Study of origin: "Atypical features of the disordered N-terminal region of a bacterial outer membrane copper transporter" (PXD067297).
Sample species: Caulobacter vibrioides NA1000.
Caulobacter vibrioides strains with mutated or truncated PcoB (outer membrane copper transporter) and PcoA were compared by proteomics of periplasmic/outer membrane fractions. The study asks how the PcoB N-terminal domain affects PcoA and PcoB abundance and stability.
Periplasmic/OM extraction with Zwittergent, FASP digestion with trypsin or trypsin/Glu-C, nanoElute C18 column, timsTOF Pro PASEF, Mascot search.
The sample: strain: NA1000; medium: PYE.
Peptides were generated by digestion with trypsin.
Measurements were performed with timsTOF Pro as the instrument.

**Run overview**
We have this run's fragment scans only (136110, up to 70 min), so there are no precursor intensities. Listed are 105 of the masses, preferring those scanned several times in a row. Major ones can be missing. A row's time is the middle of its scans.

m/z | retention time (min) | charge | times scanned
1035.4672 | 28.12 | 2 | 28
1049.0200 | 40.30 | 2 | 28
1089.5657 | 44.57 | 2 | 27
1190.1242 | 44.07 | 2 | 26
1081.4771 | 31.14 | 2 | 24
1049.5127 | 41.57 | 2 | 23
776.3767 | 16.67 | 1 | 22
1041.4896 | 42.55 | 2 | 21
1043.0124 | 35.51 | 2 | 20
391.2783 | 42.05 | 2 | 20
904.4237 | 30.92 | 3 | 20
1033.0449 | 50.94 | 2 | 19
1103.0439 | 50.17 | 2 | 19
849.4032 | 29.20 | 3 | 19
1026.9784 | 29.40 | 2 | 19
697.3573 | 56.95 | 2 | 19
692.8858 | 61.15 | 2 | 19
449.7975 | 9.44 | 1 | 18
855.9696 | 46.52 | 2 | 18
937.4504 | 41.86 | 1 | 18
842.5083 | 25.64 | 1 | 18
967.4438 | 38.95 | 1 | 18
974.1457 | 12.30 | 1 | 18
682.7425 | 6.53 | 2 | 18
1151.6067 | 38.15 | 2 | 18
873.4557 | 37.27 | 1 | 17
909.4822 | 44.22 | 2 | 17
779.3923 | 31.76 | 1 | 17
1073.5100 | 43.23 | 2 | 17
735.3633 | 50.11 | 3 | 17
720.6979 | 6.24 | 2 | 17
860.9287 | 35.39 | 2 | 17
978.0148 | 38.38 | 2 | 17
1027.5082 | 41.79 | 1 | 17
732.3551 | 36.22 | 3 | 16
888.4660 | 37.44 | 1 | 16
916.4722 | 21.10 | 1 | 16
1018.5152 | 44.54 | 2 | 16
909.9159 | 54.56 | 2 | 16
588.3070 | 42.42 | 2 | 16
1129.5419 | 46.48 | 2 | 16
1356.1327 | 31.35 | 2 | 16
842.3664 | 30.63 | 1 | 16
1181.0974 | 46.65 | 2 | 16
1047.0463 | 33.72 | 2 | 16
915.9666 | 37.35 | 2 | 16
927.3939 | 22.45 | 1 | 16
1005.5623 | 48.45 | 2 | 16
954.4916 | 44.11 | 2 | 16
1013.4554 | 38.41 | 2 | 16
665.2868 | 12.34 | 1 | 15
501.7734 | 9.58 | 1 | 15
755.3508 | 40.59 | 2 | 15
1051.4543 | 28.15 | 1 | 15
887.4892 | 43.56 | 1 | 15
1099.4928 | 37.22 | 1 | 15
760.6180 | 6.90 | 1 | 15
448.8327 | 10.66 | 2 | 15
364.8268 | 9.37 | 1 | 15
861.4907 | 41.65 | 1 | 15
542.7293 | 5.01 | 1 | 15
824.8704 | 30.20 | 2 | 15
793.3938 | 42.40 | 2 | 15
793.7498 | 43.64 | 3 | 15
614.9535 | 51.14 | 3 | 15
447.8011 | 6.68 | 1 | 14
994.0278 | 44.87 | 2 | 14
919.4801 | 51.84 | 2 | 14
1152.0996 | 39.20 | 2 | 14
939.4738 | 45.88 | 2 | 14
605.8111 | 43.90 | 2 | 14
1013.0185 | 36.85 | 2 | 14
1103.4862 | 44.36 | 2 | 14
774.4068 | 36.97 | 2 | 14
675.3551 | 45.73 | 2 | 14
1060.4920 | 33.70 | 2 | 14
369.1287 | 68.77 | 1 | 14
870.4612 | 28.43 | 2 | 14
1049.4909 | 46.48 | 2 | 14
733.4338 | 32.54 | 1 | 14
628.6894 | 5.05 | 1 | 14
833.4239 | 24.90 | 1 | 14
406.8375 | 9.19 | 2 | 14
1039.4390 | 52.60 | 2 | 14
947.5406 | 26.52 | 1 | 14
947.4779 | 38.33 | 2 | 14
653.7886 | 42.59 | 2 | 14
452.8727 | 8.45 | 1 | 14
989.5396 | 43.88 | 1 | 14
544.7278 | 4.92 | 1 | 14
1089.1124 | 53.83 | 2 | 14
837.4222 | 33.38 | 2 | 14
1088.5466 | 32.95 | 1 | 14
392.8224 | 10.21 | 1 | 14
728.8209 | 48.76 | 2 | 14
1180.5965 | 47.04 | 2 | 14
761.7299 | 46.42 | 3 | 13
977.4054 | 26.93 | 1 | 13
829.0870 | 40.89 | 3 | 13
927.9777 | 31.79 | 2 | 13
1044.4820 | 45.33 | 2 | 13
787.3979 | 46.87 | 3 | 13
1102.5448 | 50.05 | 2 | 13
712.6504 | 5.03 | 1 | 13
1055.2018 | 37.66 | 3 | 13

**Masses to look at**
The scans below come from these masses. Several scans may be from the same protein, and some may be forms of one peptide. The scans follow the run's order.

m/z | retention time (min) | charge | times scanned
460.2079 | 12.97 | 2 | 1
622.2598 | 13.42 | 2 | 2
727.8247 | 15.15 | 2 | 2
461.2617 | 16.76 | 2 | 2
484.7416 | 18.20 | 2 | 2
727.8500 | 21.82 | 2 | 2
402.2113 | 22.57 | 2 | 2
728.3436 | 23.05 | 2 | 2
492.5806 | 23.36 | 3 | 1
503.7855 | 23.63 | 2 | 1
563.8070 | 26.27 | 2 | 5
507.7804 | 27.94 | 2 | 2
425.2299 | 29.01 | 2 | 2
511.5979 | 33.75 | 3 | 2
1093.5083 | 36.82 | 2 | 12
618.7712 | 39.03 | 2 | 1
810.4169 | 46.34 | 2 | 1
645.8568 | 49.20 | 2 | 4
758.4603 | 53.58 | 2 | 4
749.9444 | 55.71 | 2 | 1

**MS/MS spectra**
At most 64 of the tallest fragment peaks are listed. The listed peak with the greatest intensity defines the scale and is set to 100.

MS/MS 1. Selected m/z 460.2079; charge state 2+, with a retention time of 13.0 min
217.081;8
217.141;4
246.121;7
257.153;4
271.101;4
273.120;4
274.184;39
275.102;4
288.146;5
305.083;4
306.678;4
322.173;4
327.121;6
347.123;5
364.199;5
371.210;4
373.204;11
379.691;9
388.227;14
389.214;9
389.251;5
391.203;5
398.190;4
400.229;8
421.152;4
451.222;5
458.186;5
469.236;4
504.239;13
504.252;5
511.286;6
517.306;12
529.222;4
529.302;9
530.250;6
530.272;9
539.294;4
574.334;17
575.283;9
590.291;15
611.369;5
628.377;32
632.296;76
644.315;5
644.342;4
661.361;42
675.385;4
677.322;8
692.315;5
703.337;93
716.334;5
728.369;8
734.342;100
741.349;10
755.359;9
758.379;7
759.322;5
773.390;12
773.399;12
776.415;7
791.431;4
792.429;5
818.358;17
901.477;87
Peak labels: 274.184 = y2 +VR, 389.214 = y3 +D, 504.239 = y4 +D, 575.283 = y5 +A, 288.146 = y5 2+, 632.296 = y6 +G, 703.337 = y7 +A, 818.358 = y8 +D, 217.081 = b2 +TD, 371.210 = y3-H2O
Shortlist:
#1 TDAGADDVR	0.99

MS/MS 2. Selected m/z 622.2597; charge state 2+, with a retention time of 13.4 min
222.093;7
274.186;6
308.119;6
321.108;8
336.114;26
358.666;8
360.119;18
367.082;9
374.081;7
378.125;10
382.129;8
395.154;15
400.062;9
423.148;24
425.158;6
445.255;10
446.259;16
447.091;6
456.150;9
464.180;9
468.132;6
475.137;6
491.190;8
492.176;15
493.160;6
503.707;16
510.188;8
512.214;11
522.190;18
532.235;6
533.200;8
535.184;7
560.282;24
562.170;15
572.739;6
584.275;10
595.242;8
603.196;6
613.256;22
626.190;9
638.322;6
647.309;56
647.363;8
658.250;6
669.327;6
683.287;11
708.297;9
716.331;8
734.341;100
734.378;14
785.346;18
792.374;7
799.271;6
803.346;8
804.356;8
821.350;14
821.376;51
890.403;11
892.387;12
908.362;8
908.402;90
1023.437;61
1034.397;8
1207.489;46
Peak labels: 274.186 = y2 +VR, 445.255 = y4 +GN, 560.282 = y5 +D, 647.309 = y6 +S, 734.341 = y7 +S, 821.376 = y8 +S, 908.402 = y9 +S, 1023.437 = y10 +D, 512.214 = y10 2+, 336.114 = b3 +GYD, 423.148 = b4 +S, 510.188 = b5 +S, 799.271 = b8 +SSD, 716.331 = y7-H2O, 358.666 = y7-H2O 2+, 804.356 = y8-NH3, 890.403 = y9-H2O, 503.707 = y10-NH3 2+, 492.176 = b5-H2O, 308.119 = a3, 395.154 = a4, 613.256 = p-H2O 2+
Shortlist:
#1 GYDSSSSDGNVR	0.99

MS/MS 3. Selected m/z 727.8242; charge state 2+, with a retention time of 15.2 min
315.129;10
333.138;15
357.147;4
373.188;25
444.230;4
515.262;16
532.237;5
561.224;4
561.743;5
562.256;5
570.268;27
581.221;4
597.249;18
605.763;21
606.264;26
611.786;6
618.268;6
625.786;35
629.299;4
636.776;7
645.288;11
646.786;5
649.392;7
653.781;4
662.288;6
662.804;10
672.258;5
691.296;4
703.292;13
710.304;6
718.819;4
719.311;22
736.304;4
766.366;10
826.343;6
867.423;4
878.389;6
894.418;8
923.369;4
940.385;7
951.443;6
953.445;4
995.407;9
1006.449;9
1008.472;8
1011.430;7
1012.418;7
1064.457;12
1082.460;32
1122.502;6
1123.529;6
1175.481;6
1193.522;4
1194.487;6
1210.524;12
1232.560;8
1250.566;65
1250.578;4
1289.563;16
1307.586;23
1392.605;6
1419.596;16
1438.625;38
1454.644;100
Peak labels: 333.138 = y3 +QGE, 561.224 = y6 +GGN, 826.343 = y8 +HQ, 940.385 = y9 +N, 1011.430 = y10 +A, 1082.460 = y11 +A, 1210.524 = y12 +Q, 605.763 = y12 2+, 373.188 = b3 +MLQ, 444.230 = b4 +A, 515.262 = b5 +A, 629.299 = b6 +N, 766.366 = b7 +H, 894.418 = b8 +Q, 951.443 = b9 +G, 1008.472 = b10 +G, 1122.502 = b11 +N, 1250.566 = b12 +Q, 625.786 = b12 2+, 1307.586 = b13 +G, 315.129 = y3-H2O, 672.258 = y7-NH3, 923.369 = y9-NH3, 1064.457 = y11-H2O, 597.249 = y12-NH3 2+, 653.781 = y13-NH3 2+, 1232.560 = b12-H2O, 1289.563 = b13-H2O, 645.288 = b13-H2O 2+, 718.819 = p-H2O 2+, 719.311 = p-NH3 2+, 1454.644 = p, 606.264 = y12 2+ iso1
Shortlist:
#1 MLQAANHQGGNQGE	0.99

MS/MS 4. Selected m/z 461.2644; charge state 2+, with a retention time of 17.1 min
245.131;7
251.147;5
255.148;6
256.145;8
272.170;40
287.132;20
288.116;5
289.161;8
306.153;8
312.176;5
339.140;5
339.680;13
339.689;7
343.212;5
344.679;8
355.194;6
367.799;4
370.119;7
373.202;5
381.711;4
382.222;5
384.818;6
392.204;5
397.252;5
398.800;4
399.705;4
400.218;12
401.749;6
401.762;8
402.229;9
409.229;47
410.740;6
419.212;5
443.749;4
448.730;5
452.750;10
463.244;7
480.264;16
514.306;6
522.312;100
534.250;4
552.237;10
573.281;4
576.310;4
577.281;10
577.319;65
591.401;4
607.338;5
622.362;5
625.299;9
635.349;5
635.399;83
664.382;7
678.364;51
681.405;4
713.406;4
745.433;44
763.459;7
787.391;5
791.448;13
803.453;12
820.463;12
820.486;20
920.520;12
Peak labels: 272.170 = y2 +PR, 409.229 = y3 +H, 522.312 = y4 +I, 635.399 = y5 +L, 763.459 = y6 +Q, 820.486 = y7 +G, 410.740 = y7 2+, 287.132 = b3 +TGQ, 400.218 = b4 +L, 255.148 = y2-NH3, 392.204 = y3-NH3, 803.453 = y7-NH3, 402.229 = y7-NH3 2+, 452.750 = p-NH3 2+, 251.147 = int. IH
Shortlist:
#1 TGQLIHPR	0.99

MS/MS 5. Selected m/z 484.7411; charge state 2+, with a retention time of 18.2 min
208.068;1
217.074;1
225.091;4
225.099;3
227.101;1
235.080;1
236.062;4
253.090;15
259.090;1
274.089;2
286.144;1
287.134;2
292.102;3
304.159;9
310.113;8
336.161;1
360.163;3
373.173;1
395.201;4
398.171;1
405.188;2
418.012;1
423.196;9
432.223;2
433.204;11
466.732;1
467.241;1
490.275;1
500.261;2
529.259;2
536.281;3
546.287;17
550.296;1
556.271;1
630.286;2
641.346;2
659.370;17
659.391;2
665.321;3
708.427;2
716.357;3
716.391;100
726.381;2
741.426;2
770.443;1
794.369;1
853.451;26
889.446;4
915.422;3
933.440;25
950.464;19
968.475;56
Peak labels: 304.159 = y2 +ER, 433.204 = y3 +E, 546.287 = y4 +I, 659.370 = y5 +L, 716.391 = y6 +G, 853.451 = y7 +H, 253.090 = b2 +DH, 310.113 = b3 +G, 423.196 = b4 +L, 536.281 = b5 +I, 665.321 = b6 +E, 794.369 = b7 +E, 287.134 = y2-NH3, 529.259 = y4-NH3, 235.080 = b2-H2O, 292.102 = b3-H2O, 405.188 = b4-H2O, 225.099 = a2, 395.201 = a4, 968.475 = p, 259.090 = int. EE
Shortlist:
#1 DHGLIEER	0.99

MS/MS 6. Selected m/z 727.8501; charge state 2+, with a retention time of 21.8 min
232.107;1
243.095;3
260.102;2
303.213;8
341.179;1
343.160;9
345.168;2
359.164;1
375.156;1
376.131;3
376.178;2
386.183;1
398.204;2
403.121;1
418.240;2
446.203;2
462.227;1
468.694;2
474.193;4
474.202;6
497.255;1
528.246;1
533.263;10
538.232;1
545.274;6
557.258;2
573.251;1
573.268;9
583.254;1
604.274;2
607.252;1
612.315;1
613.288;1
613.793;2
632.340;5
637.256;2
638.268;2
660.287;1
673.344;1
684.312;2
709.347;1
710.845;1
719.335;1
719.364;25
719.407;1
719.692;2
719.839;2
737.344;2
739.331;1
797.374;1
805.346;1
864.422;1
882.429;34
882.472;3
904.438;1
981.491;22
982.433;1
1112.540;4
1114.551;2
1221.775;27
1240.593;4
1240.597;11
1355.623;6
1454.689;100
Peak labels: 303.213 = y2 +KR, 418.240 = y3 +D, 533.263 = y4 +D, 632.340 = y5 +V, 719.364 = y6 +S, 882.429 = y7 +Y, 981.491 = y8 +V, 1112.540 = y9 +M, 1240.597 = y10 +Q, 1355.623 = y11 +D, 343.160 = b3 +VDQ, 474.202 = b4 +M, 573.268 = b5 +V, 864.422 = y7-H2O, 805.346 = b7-H2O, 446.203 = a4, 545.274 = a5, 719.335 = p-NH3 2+, 1454.689 = p
Shortlist:
#1 VDQMVYSVDDKR	0.99

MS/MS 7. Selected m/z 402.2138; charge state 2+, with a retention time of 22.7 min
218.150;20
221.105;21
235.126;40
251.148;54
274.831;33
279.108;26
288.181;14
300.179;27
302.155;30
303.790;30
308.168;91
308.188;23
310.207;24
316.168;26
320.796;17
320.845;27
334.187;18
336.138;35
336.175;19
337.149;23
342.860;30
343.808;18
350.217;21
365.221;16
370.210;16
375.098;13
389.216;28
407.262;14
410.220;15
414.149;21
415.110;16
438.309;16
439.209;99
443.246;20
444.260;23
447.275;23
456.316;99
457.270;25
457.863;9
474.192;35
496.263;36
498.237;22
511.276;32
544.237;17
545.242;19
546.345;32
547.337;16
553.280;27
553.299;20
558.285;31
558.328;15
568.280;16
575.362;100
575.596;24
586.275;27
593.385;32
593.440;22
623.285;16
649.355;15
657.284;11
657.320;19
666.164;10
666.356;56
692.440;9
Peak labels: 218.150 = y2 +AK, 365.221 = y3 +F, 496.263 = y4 +M, 553.280 = y5 +G, 666.356 = y6 +L, 251.148 = b2 +HL, 308.168 = b3 +G, 439.209 = b4 +M, 586.275 = b5 +F, 657.320 = b6 +A, 568.280 = b5-H2O, 558.285 = a5, 336.138 = int. GMF
Shortlist:
#1 HLGMFAK	0.95

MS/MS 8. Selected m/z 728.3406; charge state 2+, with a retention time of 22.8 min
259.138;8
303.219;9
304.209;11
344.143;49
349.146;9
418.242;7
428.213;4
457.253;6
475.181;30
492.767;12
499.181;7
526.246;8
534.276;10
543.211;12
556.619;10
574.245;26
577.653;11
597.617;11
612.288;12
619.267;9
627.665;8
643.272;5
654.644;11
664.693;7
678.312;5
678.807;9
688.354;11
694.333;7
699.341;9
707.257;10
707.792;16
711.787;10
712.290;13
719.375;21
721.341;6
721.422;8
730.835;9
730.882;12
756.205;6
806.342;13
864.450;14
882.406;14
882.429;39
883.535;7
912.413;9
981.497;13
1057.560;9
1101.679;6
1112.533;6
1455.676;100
Against scan 6, the neutral mass is about 0.98 Da heavier. Recurring here: scan 6's y2, y3, y6, y7, y8 and y9. Moved by the same mass: scan 6's b3 to 344.143, b4 to 475.181, b5 to 574.245.
Peak labels: 303.219 = y2 +KR, 418.242 = y3 +D, 719.375 = y6 +SVD, 882.429 = y7 +Y, 981.497 = y8 +V, 1112.533 = y9 +M, 678.807 = y11 2+ +DQ[Deamidated], 344.143 = b3 +VDQ[Deamidated], 475.181 = b4 +M, 574.245 = b5 +V, 612.288 = y10-H2O 2+, 806.342 = b7-H2O, 1455.676 = p
Shortlist:
#1 VDQ[Deamidated]MVYSVDDKR	0.95

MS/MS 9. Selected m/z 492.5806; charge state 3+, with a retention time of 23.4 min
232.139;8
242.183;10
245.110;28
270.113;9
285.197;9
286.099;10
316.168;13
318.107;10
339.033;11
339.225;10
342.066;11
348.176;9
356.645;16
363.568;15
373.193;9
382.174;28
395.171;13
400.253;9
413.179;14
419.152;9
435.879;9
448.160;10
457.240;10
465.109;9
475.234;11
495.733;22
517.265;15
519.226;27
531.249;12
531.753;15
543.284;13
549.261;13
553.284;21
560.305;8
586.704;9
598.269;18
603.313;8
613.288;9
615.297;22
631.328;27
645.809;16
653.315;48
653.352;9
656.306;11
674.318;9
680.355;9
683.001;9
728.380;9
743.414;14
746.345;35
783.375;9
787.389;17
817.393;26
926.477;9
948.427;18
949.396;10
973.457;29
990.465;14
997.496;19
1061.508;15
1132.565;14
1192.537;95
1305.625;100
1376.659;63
Peak labels: 245.110 = y2 +PE, 382.174 = y3 +H, 519.226 = y4 +H, 990.465 = y8, 495.733 = y8 2+, 1061.508 = y9 +A, 531.249 = y9 2+, 1192.537 = y10 +M, 1305.625 = y11 +L, 653.315 = y11 2+, 435.879 = y11 3+, 1376.659 = y12 +A, 316.168 = int. ALM, 531.753 = y9 2+ iso1
Shortlist:
#1 VALMADKLDHHPE	0.99

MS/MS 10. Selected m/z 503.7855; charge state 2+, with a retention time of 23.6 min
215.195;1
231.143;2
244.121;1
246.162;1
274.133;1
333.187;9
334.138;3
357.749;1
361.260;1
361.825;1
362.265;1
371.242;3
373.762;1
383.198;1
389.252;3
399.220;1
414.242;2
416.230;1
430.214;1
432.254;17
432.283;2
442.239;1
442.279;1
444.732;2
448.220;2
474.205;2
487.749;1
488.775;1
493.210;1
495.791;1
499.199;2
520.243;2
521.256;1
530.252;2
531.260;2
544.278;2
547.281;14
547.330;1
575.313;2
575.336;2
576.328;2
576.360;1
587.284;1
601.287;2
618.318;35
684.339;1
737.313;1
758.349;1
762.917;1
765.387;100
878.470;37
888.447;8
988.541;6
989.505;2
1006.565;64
Peak labels: 333.187 = y3 +SAR, 432.254 = y4 +V, 547.281 = y5 +D, 618.318 = y6 +A, 765.387 = y7 +F, 383.198 = y7 2+, 878.470 = y8 +L, 389.252 = b3 +KLF, 575.313 = b5 +AD, 414.242 = y4-H2O, 530.252 = y5-NH3, 601.287 = y6-NH3, 371.242 = b3-H2O, 442.279 = b4-H2O, 361.260 = a3, 1006.565 = p, 334.138 = int. FAD
Shortlist:
#1 KLFADVSAR	0.99

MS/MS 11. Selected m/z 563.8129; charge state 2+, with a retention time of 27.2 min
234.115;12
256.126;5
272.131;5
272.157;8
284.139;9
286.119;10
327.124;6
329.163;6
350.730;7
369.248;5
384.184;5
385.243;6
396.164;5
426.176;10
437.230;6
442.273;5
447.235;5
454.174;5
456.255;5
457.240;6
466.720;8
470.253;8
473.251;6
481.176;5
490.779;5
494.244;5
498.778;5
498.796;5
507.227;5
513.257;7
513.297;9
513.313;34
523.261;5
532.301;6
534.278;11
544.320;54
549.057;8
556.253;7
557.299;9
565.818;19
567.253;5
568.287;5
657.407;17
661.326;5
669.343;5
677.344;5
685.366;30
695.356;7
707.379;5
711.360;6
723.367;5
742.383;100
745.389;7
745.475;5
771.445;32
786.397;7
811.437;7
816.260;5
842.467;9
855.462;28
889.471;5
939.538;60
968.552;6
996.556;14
Peak labels: 513.313 = y5, 685.366 = y7 +GD, 742.383 = y8 +G, 855.462 = y9 +I, 968.552 = y10 +L, 272.157 = b3 +SAL, 385.243 = b4 +I, 442.273 = b5 +G, 711.360 = b8 +GDP
Shortlist:
#1 SALIGGDPVAAR	0.99

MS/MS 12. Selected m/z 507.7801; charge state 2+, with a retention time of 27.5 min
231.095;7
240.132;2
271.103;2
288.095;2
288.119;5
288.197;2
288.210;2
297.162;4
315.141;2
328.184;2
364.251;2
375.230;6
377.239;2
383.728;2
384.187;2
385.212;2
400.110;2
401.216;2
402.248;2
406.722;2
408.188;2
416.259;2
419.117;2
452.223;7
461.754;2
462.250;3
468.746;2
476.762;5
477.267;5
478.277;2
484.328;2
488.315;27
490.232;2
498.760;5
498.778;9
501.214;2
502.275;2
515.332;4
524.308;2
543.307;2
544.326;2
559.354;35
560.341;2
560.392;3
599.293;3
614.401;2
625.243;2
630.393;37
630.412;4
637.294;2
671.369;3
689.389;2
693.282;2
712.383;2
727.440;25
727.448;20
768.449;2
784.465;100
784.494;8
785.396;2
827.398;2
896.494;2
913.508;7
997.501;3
Peak labels: 375.230 = y3 +SLR, 488.315 = y4 +L, 559.354 = y5 +A, 630.393 = y6 +A, 727.448 = y7 +P, 784.465 = y8 +G, 913.508 = y9 +E, 231.095 = b2 +TE, 288.119 = b3 +G, 383.728 = y8-H2O 2+, 896.494 = y9-NH3, 498.778 = p-H2O 2+, 240.132 = int. PAA
Shortlist:
#1 TEGPAALSLR	0.99

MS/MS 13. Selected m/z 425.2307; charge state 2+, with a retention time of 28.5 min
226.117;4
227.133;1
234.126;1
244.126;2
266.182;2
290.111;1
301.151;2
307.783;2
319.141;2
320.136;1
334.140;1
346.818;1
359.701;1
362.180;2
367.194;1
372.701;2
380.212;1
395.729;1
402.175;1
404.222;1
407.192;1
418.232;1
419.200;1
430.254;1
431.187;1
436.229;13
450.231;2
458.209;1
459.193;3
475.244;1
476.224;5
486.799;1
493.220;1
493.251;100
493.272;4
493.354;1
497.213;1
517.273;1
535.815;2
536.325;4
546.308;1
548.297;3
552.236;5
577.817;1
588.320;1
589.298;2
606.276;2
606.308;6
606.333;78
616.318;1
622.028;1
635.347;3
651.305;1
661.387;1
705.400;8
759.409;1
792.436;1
Peak labels: 436.229 = y4, 493.251 = y5 +G, 606.333 = y6 +L, 705.400 = y7 +V, 792.436 = y8 +S, 244.126 = b3 +GSV, 362.180 = y3-NH3, 419.200 = y4-NH3, 476.224 = y5-NH3, 589.298 = y6-NH3, 226.117 = b3-H2O, 319.141 = int. GGFG
Shortlist:
#1 GSVLGGFGR	0.99

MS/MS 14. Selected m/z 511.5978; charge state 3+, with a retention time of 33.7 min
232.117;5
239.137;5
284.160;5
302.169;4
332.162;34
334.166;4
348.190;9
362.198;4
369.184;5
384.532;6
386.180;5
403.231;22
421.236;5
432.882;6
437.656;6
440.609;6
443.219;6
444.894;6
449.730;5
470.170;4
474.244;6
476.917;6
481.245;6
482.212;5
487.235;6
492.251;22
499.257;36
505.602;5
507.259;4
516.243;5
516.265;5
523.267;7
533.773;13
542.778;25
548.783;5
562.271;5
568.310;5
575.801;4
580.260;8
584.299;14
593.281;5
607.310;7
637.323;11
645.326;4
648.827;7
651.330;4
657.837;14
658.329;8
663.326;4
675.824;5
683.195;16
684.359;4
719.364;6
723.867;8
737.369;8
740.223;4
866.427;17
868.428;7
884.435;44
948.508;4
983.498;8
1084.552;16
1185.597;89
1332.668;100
Peak labels: 362.198 = y4, 499.257 = y5 +H, 737.369 = y7 +TH, 369.184 = y7 2+, 884.435 = y8 +F, 983.498 = y9 +V, 492.251 = y9 2+, 1084.552 = y10 +T, 542.778 = y10 2+, 1185.597 = y11 +T, 1332.668 = y12 +F, 444.894 = y12 3+, 348.190 = b3 +SLF, 481.245 = y5-H2O, 719.364 = y7-H2O, 866.427 = y8-H2O, 533.773 = y10-H2O 2+, 584.299 = y11-H2O 2+, 657.837 = y12-H2O 2+, 658.329 = y12-NH3 2+, 505.602 = p-H2O 3+, 284.160 = int. TTV-H2O, 302.169 = int. TTV, 386.180 = int. FTH
Shortlist:
#1 SLFTTVFTHHGTGK	0.99

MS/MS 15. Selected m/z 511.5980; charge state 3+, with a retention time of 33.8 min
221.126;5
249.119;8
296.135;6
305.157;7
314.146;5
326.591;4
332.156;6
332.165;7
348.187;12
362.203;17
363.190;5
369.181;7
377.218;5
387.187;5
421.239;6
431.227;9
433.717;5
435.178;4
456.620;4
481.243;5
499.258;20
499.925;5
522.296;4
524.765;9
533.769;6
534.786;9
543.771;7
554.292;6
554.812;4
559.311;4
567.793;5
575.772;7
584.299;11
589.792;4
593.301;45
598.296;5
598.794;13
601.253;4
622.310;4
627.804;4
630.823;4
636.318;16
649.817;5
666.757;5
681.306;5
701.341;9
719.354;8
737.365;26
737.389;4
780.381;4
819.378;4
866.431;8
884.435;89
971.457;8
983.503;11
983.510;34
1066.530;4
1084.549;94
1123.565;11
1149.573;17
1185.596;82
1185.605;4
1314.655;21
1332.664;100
The same precursor as scan 14 and at about the same time. The peaks in common include that scan's y4, y5, y7, y8, y9, y10, y11 and y12.
Peak labels: 362.203 = y4, 499.258 = y5 +H, 636.318 = y6 +H, 737.365 = y7 +T, 884.435 = y8 +F, 983.503 = y9 +V, 1084.549 = y10 +T, 1185.605 = y11 +T, 593.301 = y11 2+, 1332.664 = y12 +F, 348.187 = b3 +SLF, 719.354 = y7-H2O, 866.431 = y8-H2O, 433.717 = y8-H2O 2+, 1066.530 = y10-H2O, 533.769 = y10-H2O 2+, 584.299 = y11-H2O 2+, 1314.655 = y12-H2O, 431.227 = b4-H2O, 296.135 = int. HGT
Shortlist:
#1 SLFTTVFTHHGTGK	0.99

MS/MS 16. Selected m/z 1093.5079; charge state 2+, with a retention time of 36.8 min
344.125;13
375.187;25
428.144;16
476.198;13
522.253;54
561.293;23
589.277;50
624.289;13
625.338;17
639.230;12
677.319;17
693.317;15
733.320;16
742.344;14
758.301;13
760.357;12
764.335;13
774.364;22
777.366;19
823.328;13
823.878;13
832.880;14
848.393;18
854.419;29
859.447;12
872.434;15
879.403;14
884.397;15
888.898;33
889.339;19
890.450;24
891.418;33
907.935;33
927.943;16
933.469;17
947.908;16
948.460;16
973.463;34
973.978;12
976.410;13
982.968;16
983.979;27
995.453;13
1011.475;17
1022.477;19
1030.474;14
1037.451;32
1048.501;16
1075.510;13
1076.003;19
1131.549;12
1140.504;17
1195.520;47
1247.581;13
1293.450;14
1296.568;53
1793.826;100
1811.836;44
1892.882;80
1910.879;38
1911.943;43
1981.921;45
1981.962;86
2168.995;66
Peak labels: no ion series assigned
Shortlist: no confident match

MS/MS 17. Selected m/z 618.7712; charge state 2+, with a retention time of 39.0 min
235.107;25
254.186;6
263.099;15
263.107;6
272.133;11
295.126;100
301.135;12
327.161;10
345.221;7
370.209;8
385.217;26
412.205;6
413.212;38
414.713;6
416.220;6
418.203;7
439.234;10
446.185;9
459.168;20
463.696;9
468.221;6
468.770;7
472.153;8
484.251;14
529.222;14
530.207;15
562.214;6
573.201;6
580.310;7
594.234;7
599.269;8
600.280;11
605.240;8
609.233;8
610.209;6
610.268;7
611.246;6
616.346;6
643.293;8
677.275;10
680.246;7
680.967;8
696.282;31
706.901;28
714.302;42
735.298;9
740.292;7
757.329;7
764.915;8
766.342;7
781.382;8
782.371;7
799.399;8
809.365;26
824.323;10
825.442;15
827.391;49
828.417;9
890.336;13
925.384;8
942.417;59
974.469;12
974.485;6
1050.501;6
Peak labels: 295.126 = y2 +FE, 824.323 = y7, 413.212 = b4, 484.251 = b5 +A, 599.269 = b6 +D, 714.302 = b7 +D, 827.391 = b8 +I, 942.417 = b9 +D, 696.282 = b7-H2O, 809.365 = b8-H2O, 925.384 = b9-NH3, 272.133 = a3, 385.217 = a4, 610.268 = p-NH3 2+, 235.107 = int. DF-CO, 263.099 = int. DF, 370.209 = int. ANIA, 459.168 = int. DDID
Shortlist:
#1 NANIADDIDFE	0.99

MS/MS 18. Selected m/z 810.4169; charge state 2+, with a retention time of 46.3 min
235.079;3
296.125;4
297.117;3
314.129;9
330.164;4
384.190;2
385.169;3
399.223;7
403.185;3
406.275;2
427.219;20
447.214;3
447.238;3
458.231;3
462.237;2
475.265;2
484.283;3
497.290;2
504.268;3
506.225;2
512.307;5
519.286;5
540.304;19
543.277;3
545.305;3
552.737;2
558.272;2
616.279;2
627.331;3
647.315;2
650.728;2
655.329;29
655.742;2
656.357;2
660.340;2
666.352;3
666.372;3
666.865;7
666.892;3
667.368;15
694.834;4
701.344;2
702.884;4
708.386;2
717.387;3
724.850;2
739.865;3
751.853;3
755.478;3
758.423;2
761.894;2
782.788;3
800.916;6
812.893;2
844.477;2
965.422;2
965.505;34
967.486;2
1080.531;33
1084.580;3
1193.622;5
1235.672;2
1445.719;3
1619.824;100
Peak labels: 519.286 = y5, 965.505 = y9, 1080.531 = y10 +D, 1193.622 = y11 +I, 761.894 = y14 2+ +TDL, 427.219 = b4, 540.304 = b5 +I, 655.329 = b6 +D, 1445.719 = b14, 296.125 = b3-H2O, 399.223 = a4, 512.307 = a5, 627.331 = a6, 1619.824 = p, 330.164 = int. TDL
Shortlist:
#1 PTDLIDPYSVISGSR	0.99

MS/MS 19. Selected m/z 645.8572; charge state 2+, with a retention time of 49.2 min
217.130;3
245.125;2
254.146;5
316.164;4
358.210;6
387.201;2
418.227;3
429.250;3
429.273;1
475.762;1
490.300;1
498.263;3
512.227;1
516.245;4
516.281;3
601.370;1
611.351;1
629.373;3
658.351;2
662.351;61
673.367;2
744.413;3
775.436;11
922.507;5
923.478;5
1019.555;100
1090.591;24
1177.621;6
Peak labels: 418.227 = y4, 662.351 = y6 +PF, 775.436 = y7 +I, 922.507 = y8 +F, 1019.555 = y9 +P, 1090.591 = y10 +A, 1177.621 = y11 +S, 516.281 = b5, 629.373 = b6 +I, 254.146 = b3-H2O, 611.351 = b6-H2O, 601.370 = a6, 316.164 = int. APF, 358.210 = int. PFI, 387.201 = int. PFAA, 429.250 = int. APFI, 516.245 = int. PFAAE, 673.367 = int. PFIPFA
Shortlist:
#1 ISAPFIPFAAEK	0.99

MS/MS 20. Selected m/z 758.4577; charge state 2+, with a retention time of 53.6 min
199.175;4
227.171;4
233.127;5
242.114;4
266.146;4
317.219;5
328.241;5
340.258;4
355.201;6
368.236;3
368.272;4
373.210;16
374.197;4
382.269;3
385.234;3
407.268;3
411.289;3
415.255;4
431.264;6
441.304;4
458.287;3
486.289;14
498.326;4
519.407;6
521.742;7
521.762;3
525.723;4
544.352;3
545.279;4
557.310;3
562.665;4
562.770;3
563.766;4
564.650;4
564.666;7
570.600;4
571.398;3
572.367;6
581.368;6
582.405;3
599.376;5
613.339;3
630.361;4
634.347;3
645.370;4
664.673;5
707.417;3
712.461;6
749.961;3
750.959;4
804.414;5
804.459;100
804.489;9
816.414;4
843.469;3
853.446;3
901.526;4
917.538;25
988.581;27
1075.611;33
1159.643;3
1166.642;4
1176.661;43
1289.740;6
Peak labels: 317.219 = y3 +GIK, 431.264 = y4 +N, 544.352 = y5 +I, 707.417 = y6 +Y, 804.459 = y7 +P, 917.538 = y8 +L, 988.581 = y9 +A, 1075.611 = y10 +S, 1176.661 = y11 +T, 1289.740 = y12 +I, 645.370 = y12 2+, 227.171 = b2 +IL, 340.258 = b3 +I, 441.304 = b4 +T, 599.376 = b6 +SA, 712.461 = b7 +L, 486.289 = y9-NH3 2+, 1159.643 = y11-NH3, 581.368 = b6-H2O, 749.961 = p-NH3 2+, 373.210 = int. ITSA, 415.255 = int. LITS
Shortlist:
#1 ILITSALPYINGIK	0.99

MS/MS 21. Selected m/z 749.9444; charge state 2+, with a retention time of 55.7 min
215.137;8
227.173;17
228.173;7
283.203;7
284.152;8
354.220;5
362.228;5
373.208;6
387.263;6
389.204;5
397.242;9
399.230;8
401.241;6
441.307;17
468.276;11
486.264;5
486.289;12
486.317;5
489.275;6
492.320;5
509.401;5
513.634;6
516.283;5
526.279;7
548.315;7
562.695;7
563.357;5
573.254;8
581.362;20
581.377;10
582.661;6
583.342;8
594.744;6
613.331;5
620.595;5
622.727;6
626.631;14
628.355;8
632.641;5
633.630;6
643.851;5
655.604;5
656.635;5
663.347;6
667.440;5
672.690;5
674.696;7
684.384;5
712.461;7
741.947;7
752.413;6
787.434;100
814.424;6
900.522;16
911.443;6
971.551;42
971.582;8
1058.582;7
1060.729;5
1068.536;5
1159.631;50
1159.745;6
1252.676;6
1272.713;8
Peak labels: 787.434 = y7, 900.522 = y8 +L, 971.551 = y9 +A, 486.289 = y9 2+, 1058.582 = y10 +S, 1159.631 = y11 +T, 1272.713 = y12 +I, 227.173 = b2 +IL, 441.307 = b4 +IT, 712.461 = b7 +SAL, 628.355 = y12-NH3 2+, 581.362 = b6-H2O, 215.137 = int. IT, 373.208 = int. ITSA
Shortlist:
#1 ILITSALPYIN[Ammonia-loss]GIK	0.35

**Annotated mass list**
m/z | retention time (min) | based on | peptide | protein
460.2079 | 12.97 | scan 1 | TDAGADDVR | metG
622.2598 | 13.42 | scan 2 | GYDSSSSDGNVR | Glycosyltransferase family 1 protein (A0A0H3J1H3)
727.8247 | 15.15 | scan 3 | MLQAANHQGGNQGE | AIM24 family protein (A0A0H3C5S8)
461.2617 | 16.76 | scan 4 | TGQLIHPR | HemY domain membrane protein (A0A0H3C3P8)
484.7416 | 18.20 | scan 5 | DHGLIEER | metG
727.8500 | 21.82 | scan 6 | VDQMVYSVDDKR | metG
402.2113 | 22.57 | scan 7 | HLGMFAK | TetR-family transcriptional regulator (A0A0H3CA16)
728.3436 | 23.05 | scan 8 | VDQ[Deamidated]MVYSVDDKR | metG
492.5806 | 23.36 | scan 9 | VALMADKLDHHPE | CCNA_00245
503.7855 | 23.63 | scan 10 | KLFADVSAR | metG
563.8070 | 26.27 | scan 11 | SALIGGDPVAAR | HemY domain membrane protein (A0A0H3C3P8)
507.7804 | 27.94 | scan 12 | TEGPAALSLR | TetR-family transcriptional regulator (A0A0H3CA16)
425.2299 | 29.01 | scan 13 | GSVLGGFGR | AIM24 family protein (A0A0H3C5S8)
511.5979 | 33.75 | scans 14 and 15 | SLFTTVFTHHGTGK | AIM24 family protein (A0A0H3C5S8)
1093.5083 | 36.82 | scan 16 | no label | -
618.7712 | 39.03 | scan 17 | NANIADDIDFE | AIM24 family protein (A0A0H3C5S8)
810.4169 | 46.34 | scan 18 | PTDLIDPYSVISGSR | metG
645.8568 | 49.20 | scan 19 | ISAPFIPFAAEK | metG
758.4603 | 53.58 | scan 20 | ILITSALPYINGIK | metG
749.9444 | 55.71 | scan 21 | ILITSALPYIN[Ammonia-loss]GIK (only a guess) | metG, if the peptide is right

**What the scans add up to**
- Scans 1, 5, 6, 8, 10, 18, 19 and 20: 7 peptides of Methionine--tRNA ligase (metG, B8H5U4). These scans cover residues 4-17, 113-132, 165-179, 288-296, 429-437 and 501-512 of its 569 residues. Scan 21 may belong here too.
- Scans 3, 13, 14, 15 and 17: 4 peptides of AIM24 family protein (CCNA_01172, A0A0H3C5S8). These scans cover residues 16-26, 92-105 and 253-275 of its 280 residues.
- Scans 4 and 11: 2 peptides of HemY domain membrane protein (CCNA_00073, A0A0H3C3P8). These scans cover residues 341-352 and 427-434 of its 511 residues.
- Scans 7 and 12: 2 peptides of TetR-family transcriptional regulator (CCNA_02287, A0A0H3CA16). These scans cover residues 30-39 and 196-202 of its 209 residues.